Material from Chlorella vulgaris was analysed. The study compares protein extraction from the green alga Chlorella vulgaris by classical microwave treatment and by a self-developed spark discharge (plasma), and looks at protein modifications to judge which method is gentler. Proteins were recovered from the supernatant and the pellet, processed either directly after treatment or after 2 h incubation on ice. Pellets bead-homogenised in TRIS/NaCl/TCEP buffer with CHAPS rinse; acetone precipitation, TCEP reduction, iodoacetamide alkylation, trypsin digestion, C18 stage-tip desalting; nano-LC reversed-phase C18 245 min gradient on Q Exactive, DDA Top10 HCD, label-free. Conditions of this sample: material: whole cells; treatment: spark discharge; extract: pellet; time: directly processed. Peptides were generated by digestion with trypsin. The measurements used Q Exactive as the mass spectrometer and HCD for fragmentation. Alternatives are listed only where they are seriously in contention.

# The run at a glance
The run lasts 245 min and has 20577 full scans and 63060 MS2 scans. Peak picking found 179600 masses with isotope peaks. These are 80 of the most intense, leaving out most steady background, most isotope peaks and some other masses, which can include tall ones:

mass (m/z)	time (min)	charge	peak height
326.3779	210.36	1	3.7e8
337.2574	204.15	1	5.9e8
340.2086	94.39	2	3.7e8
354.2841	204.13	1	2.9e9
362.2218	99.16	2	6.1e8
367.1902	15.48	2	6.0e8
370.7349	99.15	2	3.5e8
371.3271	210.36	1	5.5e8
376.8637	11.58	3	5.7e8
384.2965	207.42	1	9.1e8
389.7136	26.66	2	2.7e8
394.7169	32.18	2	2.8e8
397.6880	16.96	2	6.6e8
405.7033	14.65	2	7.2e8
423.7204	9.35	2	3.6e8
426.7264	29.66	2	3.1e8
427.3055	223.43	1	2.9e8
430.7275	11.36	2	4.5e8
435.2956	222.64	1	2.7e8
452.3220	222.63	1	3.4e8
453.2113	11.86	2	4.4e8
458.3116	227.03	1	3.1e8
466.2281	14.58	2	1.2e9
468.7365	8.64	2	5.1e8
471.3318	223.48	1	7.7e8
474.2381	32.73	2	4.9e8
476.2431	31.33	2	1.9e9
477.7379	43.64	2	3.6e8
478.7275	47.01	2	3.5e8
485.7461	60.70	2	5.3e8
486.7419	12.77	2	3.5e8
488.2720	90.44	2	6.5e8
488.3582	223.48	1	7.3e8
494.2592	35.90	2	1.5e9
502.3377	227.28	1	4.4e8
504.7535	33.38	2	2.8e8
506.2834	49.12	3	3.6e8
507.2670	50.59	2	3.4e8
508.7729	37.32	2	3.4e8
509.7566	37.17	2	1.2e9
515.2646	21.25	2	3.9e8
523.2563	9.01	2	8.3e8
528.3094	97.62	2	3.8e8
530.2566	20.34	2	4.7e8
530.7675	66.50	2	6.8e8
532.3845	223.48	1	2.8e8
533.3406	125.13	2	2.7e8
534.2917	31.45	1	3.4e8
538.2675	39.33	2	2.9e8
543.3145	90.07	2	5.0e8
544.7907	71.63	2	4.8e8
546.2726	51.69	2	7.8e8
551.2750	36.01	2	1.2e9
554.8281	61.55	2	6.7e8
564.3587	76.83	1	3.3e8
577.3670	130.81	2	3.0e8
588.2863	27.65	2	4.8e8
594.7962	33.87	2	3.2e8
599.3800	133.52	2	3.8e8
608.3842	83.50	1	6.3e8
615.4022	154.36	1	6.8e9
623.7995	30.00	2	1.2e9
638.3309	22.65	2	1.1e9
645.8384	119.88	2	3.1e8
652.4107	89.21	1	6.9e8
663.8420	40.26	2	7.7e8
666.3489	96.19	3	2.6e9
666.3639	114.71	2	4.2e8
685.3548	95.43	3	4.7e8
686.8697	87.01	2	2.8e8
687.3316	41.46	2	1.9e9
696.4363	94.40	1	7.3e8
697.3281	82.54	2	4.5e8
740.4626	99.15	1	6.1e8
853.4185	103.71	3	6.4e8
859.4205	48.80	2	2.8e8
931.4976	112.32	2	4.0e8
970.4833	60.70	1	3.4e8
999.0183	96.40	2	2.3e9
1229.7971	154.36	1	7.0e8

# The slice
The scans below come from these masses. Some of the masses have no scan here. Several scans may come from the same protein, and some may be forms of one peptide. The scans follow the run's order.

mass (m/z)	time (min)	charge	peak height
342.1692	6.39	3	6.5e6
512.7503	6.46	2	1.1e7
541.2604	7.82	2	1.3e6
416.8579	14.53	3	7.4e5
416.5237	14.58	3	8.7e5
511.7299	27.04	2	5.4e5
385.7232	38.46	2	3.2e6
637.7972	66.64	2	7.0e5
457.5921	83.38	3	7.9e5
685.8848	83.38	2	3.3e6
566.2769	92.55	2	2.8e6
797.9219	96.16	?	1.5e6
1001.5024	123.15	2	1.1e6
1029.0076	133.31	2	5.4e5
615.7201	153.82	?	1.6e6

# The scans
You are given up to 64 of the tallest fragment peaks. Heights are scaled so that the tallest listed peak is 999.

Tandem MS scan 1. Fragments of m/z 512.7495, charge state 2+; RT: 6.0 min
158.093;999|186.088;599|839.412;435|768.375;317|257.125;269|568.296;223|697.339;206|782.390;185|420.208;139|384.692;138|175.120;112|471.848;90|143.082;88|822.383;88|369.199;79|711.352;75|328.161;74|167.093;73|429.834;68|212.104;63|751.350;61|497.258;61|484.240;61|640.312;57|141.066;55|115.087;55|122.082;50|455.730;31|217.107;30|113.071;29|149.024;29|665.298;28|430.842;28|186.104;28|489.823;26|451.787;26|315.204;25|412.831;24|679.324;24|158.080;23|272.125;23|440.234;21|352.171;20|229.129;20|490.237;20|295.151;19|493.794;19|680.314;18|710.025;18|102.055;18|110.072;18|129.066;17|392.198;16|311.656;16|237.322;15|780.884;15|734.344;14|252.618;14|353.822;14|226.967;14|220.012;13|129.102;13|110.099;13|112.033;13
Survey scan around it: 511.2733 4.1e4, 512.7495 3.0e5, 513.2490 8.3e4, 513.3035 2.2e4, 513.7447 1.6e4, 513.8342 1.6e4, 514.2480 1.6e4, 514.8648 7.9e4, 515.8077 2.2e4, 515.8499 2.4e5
Peak labels: 175.120: y1 +R, 568.296: y5, 697.339: y6 +E, 768.375: y7 +A, 384.692: y7(2+), 484.240: y9(2+) +AQ, 129.066: b2 +GA, 257.125: b3 +Q, 328.161: b4 +A, 158.093: y1-NH3, 679.324: y6-H2O, 680.314: y6-NH3, 751.350: y7-NH3, 229.129: a3, 102.055: immonium E, 110.072: immonium H
What it could be:
* GAQAEGHQAR, 98%

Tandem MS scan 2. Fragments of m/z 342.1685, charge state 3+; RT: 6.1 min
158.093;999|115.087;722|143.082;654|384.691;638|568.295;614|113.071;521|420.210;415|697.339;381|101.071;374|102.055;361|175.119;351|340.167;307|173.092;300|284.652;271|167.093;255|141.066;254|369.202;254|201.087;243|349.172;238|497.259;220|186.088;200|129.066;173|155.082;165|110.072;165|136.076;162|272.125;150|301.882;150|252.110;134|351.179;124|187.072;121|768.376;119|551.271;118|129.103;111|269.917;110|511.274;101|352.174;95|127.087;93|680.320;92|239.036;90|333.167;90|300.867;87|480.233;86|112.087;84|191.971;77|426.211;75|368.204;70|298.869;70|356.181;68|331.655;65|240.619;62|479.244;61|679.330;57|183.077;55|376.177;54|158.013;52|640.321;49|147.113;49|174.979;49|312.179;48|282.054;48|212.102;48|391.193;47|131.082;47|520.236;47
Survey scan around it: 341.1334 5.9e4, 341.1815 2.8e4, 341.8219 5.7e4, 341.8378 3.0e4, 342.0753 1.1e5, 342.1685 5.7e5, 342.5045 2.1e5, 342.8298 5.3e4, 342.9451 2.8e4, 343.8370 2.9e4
Same neutral mass as scan 1, in a different charge state and at about the same time. Recurring here: that scan's b2, y1, y5, y6, y7 and y7(2+).
Peak labels: 175.119: y1 +R, 511.274: y4 +HQA, 568.295: y5 +G, 284.652: y5(2+), 697.339: y6 +E, 349.172: y6(2+), 768.376: y7 +A, 384.691: y7(2+), 129.066: b2 +GA, 158.093: y1-NH3, 551.271: y5-NH3, 679.330: y6-H2O, 340.167: y6-H2O(2+), 376.177: y7-NH3(2+), 101.071: a2, 173.092: AE-CO internal, 183.077: AE-H2O internal, 187.072: EG internal, 201.087: AE internal, 102.055: immonium E, 110.072: immonium H, 112.087: immonium R-NH3
What it could be:
* GAQAEGHQAR, 99%

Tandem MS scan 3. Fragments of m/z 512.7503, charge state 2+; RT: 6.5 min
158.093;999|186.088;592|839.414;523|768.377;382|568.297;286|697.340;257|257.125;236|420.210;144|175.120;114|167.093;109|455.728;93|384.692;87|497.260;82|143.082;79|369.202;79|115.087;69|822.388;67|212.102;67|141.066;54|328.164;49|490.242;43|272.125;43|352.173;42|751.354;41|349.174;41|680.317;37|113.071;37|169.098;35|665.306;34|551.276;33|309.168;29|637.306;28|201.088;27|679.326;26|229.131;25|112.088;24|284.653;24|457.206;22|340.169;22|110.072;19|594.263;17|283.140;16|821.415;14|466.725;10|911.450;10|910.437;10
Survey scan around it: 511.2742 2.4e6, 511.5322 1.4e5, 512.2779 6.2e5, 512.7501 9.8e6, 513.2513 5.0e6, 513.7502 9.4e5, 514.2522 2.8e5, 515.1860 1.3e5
Peak labels: 175.120: y1 +R, 568.297: y5, 284.653: y5(2+), 697.340: y6 +E, 349.174: y6(2+), 768.377: y7 +A, 384.692: y7(2+), 839.414: y8 +A, 420.210: y8(2+), 186.088: b2 +GQ, 257.125: b3 +A, 328.164: b4 +A, 457.206: b5 +E, 679.326: y6-H2O, 680.317: y6-NH3, 340.169: y6-H2O(2+), 751.354: y7-NH3, 822.388: y8-NH3, 158.093: a2, 229.131: a3, 115.087: AA-CO internal, 143.082: AA internal, 201.088: AE internal, 272.125: AAE internal, 110.072: immonium H, 112.088: immonium R-NH3
What it could be:
* GQAAEGHQAR, 75%

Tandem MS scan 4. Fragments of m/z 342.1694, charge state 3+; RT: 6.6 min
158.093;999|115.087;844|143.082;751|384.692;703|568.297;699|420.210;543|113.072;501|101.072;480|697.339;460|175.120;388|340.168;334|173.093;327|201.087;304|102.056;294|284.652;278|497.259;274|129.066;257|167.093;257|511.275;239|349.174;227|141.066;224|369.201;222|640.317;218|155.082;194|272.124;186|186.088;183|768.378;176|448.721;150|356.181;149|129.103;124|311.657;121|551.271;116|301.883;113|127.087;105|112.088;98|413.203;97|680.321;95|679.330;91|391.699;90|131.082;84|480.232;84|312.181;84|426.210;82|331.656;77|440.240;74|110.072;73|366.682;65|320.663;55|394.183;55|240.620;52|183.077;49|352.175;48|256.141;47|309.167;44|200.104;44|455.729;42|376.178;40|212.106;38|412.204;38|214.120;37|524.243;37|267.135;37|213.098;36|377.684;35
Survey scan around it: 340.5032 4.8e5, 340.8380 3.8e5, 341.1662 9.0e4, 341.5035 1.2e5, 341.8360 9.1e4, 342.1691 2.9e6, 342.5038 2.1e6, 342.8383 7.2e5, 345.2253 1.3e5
The same neutral mass as scan 1, at another charge. Recurring here: that scan's b2, y1, y5, y6, y7 and y7(2+).
Peak labels: 175.120: y1 +R, 511.275: y4 +HQA, 256.141: y4(2+), 568.297: y5 +G, 284.652: y5(2+), 697.339: y6 +E, 349.174: y6(2+), 768.378: y7 +A, 384.692: y7(2+), 448.721: y8(2+) +Q, 129.066: b2 +GA, 158.093: y1-NH3, 551.271: y5-NH3, 679.330: y6-H2O, 340.168: y6-H2O(2+), 376.178: y7-NH3(2+), 101.072: a2, 173.093: AE-CO internal, 183.077: AE-H2O internal, 200.104: AQ internal, 201.087: AE internal, 394.183: GHQA internal, 102.056: immonium E, 110.072: immonium H, 112.088: immonium R-NH3
What it could be:
* GAQAEGHQAR, 99%

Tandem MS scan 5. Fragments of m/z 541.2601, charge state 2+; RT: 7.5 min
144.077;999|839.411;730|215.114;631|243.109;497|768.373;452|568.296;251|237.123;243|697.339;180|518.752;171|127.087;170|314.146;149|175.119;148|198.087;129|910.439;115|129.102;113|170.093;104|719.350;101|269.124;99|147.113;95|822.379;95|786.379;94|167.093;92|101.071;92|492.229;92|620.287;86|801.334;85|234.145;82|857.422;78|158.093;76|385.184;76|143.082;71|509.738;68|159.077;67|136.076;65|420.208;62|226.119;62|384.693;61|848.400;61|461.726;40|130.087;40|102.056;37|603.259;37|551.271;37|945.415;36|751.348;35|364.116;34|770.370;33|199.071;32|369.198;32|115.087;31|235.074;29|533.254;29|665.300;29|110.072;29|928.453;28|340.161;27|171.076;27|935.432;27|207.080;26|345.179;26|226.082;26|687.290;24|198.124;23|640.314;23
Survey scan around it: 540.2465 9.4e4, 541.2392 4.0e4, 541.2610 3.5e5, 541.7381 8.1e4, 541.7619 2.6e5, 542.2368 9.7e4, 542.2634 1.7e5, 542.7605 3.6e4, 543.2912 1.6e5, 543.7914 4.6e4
Peak labels: 175.119: y1 +R, 568.296: y5, 697.339: y6 +E, 768.373: y7 +A, 384.693: y7(2+), 839.411: y8 +A, 420.208: y8(2+), 243.109: b2 +(cam)-GQ, 314.146: b3 +A, 385.184: b4 +A, 158.093: y1-NH3, 551.271: y5-NH3, 751.348: y7-NH3, 822.379: y8-NH3, 226.082: b2-NH3, 215.114: a2, 115.087: AA-CO internal, 143.082: AA internal, 101.071: immonium Q, 102.056: immonium E, 110.072: immonium H
What it could be:
* (cam)-GQAAEGHQAR, 40%

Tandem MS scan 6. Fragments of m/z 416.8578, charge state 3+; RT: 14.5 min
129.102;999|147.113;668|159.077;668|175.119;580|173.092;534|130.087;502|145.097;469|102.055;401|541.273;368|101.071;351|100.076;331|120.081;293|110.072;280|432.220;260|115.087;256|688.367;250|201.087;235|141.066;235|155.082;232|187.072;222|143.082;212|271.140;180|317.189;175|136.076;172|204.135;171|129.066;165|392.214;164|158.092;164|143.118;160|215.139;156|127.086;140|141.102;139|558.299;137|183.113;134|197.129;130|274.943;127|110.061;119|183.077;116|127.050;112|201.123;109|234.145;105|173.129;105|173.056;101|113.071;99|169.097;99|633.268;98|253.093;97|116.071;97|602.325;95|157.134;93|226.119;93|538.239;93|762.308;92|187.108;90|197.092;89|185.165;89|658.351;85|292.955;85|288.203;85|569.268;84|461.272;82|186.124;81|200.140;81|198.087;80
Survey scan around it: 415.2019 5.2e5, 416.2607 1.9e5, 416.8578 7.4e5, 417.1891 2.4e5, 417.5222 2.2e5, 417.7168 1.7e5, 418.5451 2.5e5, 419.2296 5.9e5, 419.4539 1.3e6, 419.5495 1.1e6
Peak labels: 147.113: y1 +K, 633.268: y5, 762.308: y6 +E, 538.239: y9(2+) +AEL, 173.092: b2 +AT, 129.102: y1-H2O, 130.087: y1-NH3, 569.268: y5-CH4SO, 155.082: b2-H2O, 226.119: b3-H2O, 145.097: a2, 102.055: immonium E, 110.072: immonium H
What it could be:
* ATAELEHDSM(ox)K selected as M+1, 60%
* ATAELEH(ox)DSMK selected as M+1, 10%
Positional isomers that this scan does not fully resolve.

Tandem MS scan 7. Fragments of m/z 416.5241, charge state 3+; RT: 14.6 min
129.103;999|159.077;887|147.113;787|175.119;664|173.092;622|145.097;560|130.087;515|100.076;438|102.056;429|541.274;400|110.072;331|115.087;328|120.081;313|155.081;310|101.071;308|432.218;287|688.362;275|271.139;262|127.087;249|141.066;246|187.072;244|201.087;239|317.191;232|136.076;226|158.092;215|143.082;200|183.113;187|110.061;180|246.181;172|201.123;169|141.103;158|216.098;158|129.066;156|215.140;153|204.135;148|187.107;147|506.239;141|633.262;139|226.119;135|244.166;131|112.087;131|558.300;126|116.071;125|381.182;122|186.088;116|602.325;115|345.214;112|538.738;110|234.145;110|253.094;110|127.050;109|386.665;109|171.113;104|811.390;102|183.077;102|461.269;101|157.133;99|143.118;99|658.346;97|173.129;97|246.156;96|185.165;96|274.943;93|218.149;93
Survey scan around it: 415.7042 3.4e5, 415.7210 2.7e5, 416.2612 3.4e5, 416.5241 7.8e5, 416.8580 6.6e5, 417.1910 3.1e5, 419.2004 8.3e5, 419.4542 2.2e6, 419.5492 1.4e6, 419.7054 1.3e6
Peak labels: 147.113: y1 +K, 381.182: y3 +SM(ox), 633.262: y5 +HD, 173.092: b2 +AT, 129.103: y1-H2O, 130.087: y1-NH3, 811.390: y7-CH4SO, 155.081: b2-H2O, 226.119: b3-H2O, 145.097: a2, 102.056: immonium E, 110.072: immonium H
What it could be:
* ATAELEHDSM(ox)K, 90%

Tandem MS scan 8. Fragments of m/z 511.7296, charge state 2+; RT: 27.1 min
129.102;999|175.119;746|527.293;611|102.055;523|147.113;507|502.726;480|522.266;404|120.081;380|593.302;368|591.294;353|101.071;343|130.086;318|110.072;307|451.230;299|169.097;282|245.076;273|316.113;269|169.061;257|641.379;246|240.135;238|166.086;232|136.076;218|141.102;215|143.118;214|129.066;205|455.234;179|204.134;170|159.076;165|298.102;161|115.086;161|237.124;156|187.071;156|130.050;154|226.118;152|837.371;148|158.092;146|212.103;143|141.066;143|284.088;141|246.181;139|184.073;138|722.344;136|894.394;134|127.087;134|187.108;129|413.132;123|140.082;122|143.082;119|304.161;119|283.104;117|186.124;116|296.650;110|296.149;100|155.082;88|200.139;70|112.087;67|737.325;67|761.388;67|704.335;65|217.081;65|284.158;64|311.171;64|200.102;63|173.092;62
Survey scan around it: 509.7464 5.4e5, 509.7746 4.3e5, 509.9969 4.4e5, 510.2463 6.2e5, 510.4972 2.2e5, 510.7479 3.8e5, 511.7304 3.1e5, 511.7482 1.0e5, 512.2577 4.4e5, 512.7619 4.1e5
Peak labels: 175.119: y1 +R, 304.161: y2 +E, 451.230: y3 +F, 522.266: y4 +A, 593.302: y5 +A, 722.344: y6 +E, 837.371: y7 +D, 894.394: y8 +G, 704.335: y6-H2O, 169.061: b2-NH3, 283.104: b3-H2O, 284.088: b3-NH3, 413.132: b4-NH3, 101.071: a1, 158.092: a2, 502.726: prec-H2O(2+), 298.102: DEA-H2O internal, 316.113: DEA internal, 102.055: immonium E, 112.087: immonium R-NH3, 120.081: immonium F
What it could be:
* QGDEAAFER, 99%

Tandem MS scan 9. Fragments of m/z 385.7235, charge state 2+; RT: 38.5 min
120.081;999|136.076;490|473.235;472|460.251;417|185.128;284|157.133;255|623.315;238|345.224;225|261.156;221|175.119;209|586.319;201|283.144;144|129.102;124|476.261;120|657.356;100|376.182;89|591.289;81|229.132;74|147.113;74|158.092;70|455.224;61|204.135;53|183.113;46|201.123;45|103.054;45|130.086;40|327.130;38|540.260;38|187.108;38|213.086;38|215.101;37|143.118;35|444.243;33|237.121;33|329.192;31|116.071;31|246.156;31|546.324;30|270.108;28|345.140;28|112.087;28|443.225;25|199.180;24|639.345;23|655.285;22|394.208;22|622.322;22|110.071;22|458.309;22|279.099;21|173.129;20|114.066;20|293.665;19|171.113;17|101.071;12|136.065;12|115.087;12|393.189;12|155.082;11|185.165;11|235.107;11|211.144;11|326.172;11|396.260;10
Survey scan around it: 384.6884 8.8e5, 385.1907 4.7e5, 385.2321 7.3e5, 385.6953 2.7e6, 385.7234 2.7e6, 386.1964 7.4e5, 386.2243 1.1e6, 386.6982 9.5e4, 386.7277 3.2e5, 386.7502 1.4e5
Peak labels: 147.113: y1 +K, 204.135: y2 +G, 261.156: y3 +G, 376.182: y4 +D, 473.235: y5 +P, 237.121: y5(2+), 586.319: y6 +L, 293.665: y6(2+), 657.356: y7 +A, 185.128: b2 +LA, 129.102: y1-H2O, 130.086: y1-NH3, 187.108: y2-NH3, 455.224: y5-H2O, 639.345: y7-H2O, 157.133: a2, 270.108: PDG internal, 326.172: LPD internal, 327.130: PDGG internal
What it could be:
* LALPDGGK, 99%

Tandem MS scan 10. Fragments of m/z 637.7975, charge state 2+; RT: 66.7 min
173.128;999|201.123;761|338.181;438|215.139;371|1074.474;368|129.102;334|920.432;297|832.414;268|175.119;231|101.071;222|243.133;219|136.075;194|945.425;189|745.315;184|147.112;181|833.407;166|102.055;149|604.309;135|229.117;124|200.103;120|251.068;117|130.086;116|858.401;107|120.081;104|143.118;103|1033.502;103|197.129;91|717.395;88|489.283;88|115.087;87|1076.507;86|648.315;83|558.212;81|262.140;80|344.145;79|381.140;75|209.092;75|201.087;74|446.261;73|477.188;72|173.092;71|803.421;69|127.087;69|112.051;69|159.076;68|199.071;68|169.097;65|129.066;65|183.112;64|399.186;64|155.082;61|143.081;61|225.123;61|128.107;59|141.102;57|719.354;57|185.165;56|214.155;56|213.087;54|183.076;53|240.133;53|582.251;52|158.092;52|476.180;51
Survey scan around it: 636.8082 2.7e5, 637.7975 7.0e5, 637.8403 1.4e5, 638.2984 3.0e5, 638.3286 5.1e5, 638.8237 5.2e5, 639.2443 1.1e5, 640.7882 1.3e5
Peak labels: 175.119: y1 +R, 338.181: y2 +Y, 582.251: y4 +ED, 745.315: y5 +Y, 858.401: y6 +I, 945.425: y7 +S, 1074.474: y8 +E, 201.123: b2 +TV, 158.092: y1-NH3, 183.112: b2-H2O, 399.186: b4-H2O, 173.128: a2, 229.117: VE internal, 102.055: immonium E, 136.075: immonium Y
What it could be:
* TVESIYEDYR, 99%

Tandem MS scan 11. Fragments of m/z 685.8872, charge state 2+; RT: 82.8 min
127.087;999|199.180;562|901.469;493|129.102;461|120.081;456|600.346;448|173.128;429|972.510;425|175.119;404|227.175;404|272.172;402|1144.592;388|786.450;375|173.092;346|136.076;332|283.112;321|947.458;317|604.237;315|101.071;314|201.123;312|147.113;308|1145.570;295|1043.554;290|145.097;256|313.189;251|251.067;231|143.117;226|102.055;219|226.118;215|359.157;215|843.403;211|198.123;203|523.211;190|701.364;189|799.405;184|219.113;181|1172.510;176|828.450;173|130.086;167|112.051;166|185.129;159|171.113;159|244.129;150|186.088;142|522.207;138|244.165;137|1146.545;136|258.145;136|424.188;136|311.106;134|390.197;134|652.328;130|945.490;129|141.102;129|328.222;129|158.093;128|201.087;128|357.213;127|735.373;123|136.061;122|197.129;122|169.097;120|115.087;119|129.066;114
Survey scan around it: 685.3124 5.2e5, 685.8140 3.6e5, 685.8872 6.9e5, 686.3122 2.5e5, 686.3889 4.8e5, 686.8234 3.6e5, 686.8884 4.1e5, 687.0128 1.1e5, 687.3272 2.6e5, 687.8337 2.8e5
Peak labels: 175.119: y1 +R, 600.346: y6, 786.450: y8 +VS, 901.469: y9 +D, 972.510: y10 +A, 1043.554: y11 +A, 1144.592: y12 +T, 227.175: b2 +LL, 328.222: b3 +T, 158.093: y1-NH3, 199.180: a2, 226.118: TAA-H2O internal, 244.129: TAA internal, 258.145: LSG internal, 357.213: LTAA internal, 359.157: TAAD internal
What it could be:
* LLTAADVSPALSGR, 99%

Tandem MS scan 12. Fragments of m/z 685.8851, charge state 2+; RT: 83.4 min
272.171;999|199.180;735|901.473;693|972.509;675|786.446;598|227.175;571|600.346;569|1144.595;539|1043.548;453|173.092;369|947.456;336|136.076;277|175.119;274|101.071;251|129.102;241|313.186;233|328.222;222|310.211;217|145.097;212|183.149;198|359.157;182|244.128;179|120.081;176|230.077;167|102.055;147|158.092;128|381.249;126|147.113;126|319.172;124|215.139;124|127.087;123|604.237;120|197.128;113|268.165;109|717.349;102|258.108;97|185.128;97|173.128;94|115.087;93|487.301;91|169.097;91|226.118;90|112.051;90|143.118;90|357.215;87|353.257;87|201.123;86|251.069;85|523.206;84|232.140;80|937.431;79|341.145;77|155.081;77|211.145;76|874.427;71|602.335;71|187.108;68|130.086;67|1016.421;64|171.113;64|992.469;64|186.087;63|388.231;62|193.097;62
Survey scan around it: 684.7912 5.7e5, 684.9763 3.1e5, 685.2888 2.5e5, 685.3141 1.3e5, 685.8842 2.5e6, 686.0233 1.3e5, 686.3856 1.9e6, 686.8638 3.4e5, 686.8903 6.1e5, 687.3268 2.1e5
The same precursor as scan 11. The peaks in common include that scan's b3, y1, y6, y8, y9, y10, y11 and y12.
Peak labels: 175.119: y1 +R, 232.140: y2 +G, 319.172: y3 +S, 600.346: y6 +PAL, 786.446: y8 +VS, 901.473: y9 +D, 972.509: y10 +A, 1043.548: y11 +A, 1144.595: y12 +T, 227.175: b2 +LL, 328.222: b3 +T, 158.092: y1-NH3, 310.211: b3-H2O, 381.249: b4-H2O, 199.180: a2, 145.097: TA-CO internal, 155.081: TA-H2O internal, 169.097: PA internal, 173.092: TA internal, 173.128: LS-CO internal, 185.128: AL internal, 187.108: VS internal, 197.128: LT-H2O internal, 201.123: LS internal, 215.139: LT internal, 226.118: TAA-H2O internal, 244.128: TAA internal, 258.108: AAD internal, 357.215: LTAA internal, 359.157: TAAD internal
What it could be:
* LLTAADVSPALSGR, 99%

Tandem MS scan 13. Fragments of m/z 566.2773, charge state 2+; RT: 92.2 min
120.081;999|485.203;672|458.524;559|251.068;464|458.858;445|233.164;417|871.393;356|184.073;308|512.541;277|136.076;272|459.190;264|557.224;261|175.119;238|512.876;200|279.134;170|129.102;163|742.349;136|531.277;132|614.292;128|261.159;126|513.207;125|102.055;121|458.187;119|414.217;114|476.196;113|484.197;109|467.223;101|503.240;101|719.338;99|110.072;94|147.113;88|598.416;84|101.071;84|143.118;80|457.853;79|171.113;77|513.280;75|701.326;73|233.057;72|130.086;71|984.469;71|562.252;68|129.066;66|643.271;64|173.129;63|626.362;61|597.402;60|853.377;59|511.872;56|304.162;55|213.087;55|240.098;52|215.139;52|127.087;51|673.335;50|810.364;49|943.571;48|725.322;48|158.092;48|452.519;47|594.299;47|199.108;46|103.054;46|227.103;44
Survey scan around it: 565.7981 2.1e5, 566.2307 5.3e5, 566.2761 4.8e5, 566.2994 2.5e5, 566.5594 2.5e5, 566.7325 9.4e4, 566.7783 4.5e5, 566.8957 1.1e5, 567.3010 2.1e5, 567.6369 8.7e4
Peak labels: 175.119: y1 +R, 304.162: y2 +E, 467.223: y3 +Y, 614.292: y4 +F, 742.349: y5 +Q, 871.393: y6 +E, 984.469: y7 +L, 261.159: b2 +FL, 158.092: y1-NH3, 725.322: y5-NH3, 853.377: y6-H2O, 233.164: a2, 101.071: immonium Q, 102.055: immonium E, 120.081: immonium F, 136.076: immonium Y
What it could be:
* FLEQFYER, 99%

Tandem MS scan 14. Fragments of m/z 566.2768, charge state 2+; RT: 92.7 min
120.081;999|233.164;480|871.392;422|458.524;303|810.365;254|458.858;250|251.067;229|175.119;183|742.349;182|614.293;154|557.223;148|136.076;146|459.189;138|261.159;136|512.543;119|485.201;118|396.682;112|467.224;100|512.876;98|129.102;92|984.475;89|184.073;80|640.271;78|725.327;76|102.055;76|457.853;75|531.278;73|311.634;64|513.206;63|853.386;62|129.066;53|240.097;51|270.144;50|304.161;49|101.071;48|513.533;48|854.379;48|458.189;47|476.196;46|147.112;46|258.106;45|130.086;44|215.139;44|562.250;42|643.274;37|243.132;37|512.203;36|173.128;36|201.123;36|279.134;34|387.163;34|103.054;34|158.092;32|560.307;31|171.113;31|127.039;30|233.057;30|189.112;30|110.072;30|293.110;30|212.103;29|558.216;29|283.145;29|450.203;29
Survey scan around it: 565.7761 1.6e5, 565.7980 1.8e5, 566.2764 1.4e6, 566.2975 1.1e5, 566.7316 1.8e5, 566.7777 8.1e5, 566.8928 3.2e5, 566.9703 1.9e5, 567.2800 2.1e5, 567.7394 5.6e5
The same precursor as scan 13. Shared peaks include that scan's b2, y1, y2, y3, y4, y5, y6 and y7.
Peak labels: 175.119: y1 +R, 304.161: y2 +E, 467.224: y3 +Y, 614.293: y4 +F, 742.349: y5 +Q, 871.392: y6 +E, 984.475: y7 +L, 261.159: b2 +FL, 158.092: y1-NH3, 725.327: y5-NH3, 853.386: y6-H2O, 233.164: a2, 215.139: LE-CO internal, 240.097: EQ-H2O internal, 243.132: LE internal, 258.106: EQ internal, 293.110: YE internal, 101.071: immonium Q, 102.055: immonium E, 120.081: immonium F, 136.076: immonium Y
What it could be:
* FLEQFYER, 99%

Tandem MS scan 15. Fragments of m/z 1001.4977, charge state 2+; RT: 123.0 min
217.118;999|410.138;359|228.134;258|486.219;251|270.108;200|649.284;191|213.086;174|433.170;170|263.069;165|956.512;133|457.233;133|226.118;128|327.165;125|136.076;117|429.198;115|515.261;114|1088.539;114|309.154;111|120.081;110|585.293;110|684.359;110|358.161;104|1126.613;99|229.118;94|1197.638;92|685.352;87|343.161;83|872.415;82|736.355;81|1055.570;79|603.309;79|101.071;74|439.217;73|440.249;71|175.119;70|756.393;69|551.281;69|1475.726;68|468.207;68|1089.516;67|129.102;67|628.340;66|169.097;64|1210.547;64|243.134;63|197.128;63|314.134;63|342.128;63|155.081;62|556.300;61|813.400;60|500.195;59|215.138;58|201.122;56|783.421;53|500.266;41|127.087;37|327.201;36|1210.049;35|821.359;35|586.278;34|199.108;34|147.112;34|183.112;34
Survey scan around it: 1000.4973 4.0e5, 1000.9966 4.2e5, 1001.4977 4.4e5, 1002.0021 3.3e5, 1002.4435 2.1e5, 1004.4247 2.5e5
Peak labels: 217.118: y2 +PT, 429.198: y4 +PD, 486.219: y5 +G, 649.284: y6 +Y, 1088.539: y10, 228.134: b2 +VQ, 327.201: b3 +V, 684.359: b6 +DLE, 783.421: b7 +V, 199.108: y2-H2O, 314.134: y3-H2O, 468.207: y5-H2O, 270.108: GPD internal, 309.154: PQT-H2O internal, 327.165: PQT internal, 343.161: QVD internal, 358.161: DLE internal, 433.170: YGPD internal, 440.249: PQTL internal, 603.309: PQTLY internal, 101.071: immonium Q, 136.076: immonium Y
What it could be:
* VQVDLEVEPQTLYGPDPT selected as M+2, 98%

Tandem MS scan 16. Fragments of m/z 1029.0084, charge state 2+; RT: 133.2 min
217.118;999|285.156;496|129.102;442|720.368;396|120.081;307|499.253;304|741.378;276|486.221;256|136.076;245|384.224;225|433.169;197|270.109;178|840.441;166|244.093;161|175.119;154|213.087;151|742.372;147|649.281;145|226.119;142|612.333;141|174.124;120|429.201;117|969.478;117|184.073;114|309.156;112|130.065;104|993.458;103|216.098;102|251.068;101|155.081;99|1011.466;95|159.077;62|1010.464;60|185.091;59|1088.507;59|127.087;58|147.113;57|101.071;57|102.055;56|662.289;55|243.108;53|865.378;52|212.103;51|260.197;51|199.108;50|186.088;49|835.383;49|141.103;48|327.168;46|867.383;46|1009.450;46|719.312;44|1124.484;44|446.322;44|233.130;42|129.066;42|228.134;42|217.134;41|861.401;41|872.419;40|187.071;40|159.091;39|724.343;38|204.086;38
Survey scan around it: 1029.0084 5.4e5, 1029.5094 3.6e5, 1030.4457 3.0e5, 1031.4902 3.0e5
Peak labels: 217.118: y2 +PT, 429.201: y4 +PD, 486.221: y5 +G, 649.281: y6 +Y, 1088.507: y10, 285.156: b2 +(cam)-VQ, 384.224: b3 +V, 499.253: b4 +D, 612.333: b5 +L, 741.378: b6 +E, 840.441: b7 +V, 969.478: b8 +E, 102.055: y1-H2O, 199.108: y2-H2O, 724.343: b6-NH3, 129.102: a1, 127.087: GP-CO internal, 155.081: GP internal, 185.091: PD-CO internal, 213.087: PD internal, 226.119: PQ internal, 228.134: QV internal, 270.109: GPD internal, 309.156: PQT-H2O internal, 327.168: PQT internal, 433.169: YGPD internal, 101.071: immonium Q, 136.076: immonium Y
What it could be:
* (cam)-VQVDLEVEPQTLYGPDPT, 75%

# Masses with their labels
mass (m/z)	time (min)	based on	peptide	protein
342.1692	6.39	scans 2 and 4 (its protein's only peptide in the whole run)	GAQAEGHQAR	Uncharacterized protein (A0A9D4YWS9) (rests on one peptide)
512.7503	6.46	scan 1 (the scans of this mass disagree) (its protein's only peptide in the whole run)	GAQAEGHQAR	Uncharacterized protein (A0A9D4YWS9) (rests on one peptide)
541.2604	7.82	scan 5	(cam)-GQAAEGHQAR (only a guess)	-
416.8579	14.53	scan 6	ATAELEHDSM(ox)K selected as M+1 (uncertain)	Uncharacterized protein (A0A9D4TL06), if the peptide is right
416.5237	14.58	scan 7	ATAELEHDSM(ox)K	Uncharacterized protein (A0A9D4TL06)
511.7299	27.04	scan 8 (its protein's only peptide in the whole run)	QGDEAAFER	PCI domain-containing protein (A0A9D4TZG7) (rests on one peptide)
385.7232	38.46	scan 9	LALPDGGK	Uncharacterized protein (A0A9D4TL06)
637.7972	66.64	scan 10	TVESIYEDYR	Alfin N-terminal domain-containing protein (A0A9D4TI05)
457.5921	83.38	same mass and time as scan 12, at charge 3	LLTAADVSPALSGR	Alfin N-terminal domain-containing protein (A0A9D4TI05)
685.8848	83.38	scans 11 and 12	LLTAADVSPALSGR	Alfin N-terminal domain-containing protein (A0A9D4TI05)
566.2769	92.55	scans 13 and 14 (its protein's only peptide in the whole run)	FLEQFYER	Clathrin light chain (A0A9D4TNX9) (rests on one peptide)
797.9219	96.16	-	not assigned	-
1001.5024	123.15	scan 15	VQVDLEVEPQTLYGPDPT selected as M+2	Uncharacterized protein (A0A9D4TL06)
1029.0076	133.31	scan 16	(cam)-VQVDLEVEPQTLYGPDPT (uncertain)	Uncharacterized protein (A0A9D4TL06), if the peptide is right
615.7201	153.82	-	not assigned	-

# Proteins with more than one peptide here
- Scans 7, 9 and 15: 3 peptides of Uncharacterized protein (D9Q98_007335, A0A9D4TL06). These scans cover residues 79-97 and 159-176 of its 176 residues. Scans 6 and 16 may belong here too.
- Scans 10, 11 and 12: 2 peptides of Alfin N-terminal domain-containing protein (D9Q98_007948, A0A9D4TI05). These scans cover residues 14-23 and 199-212 of its 266 residues.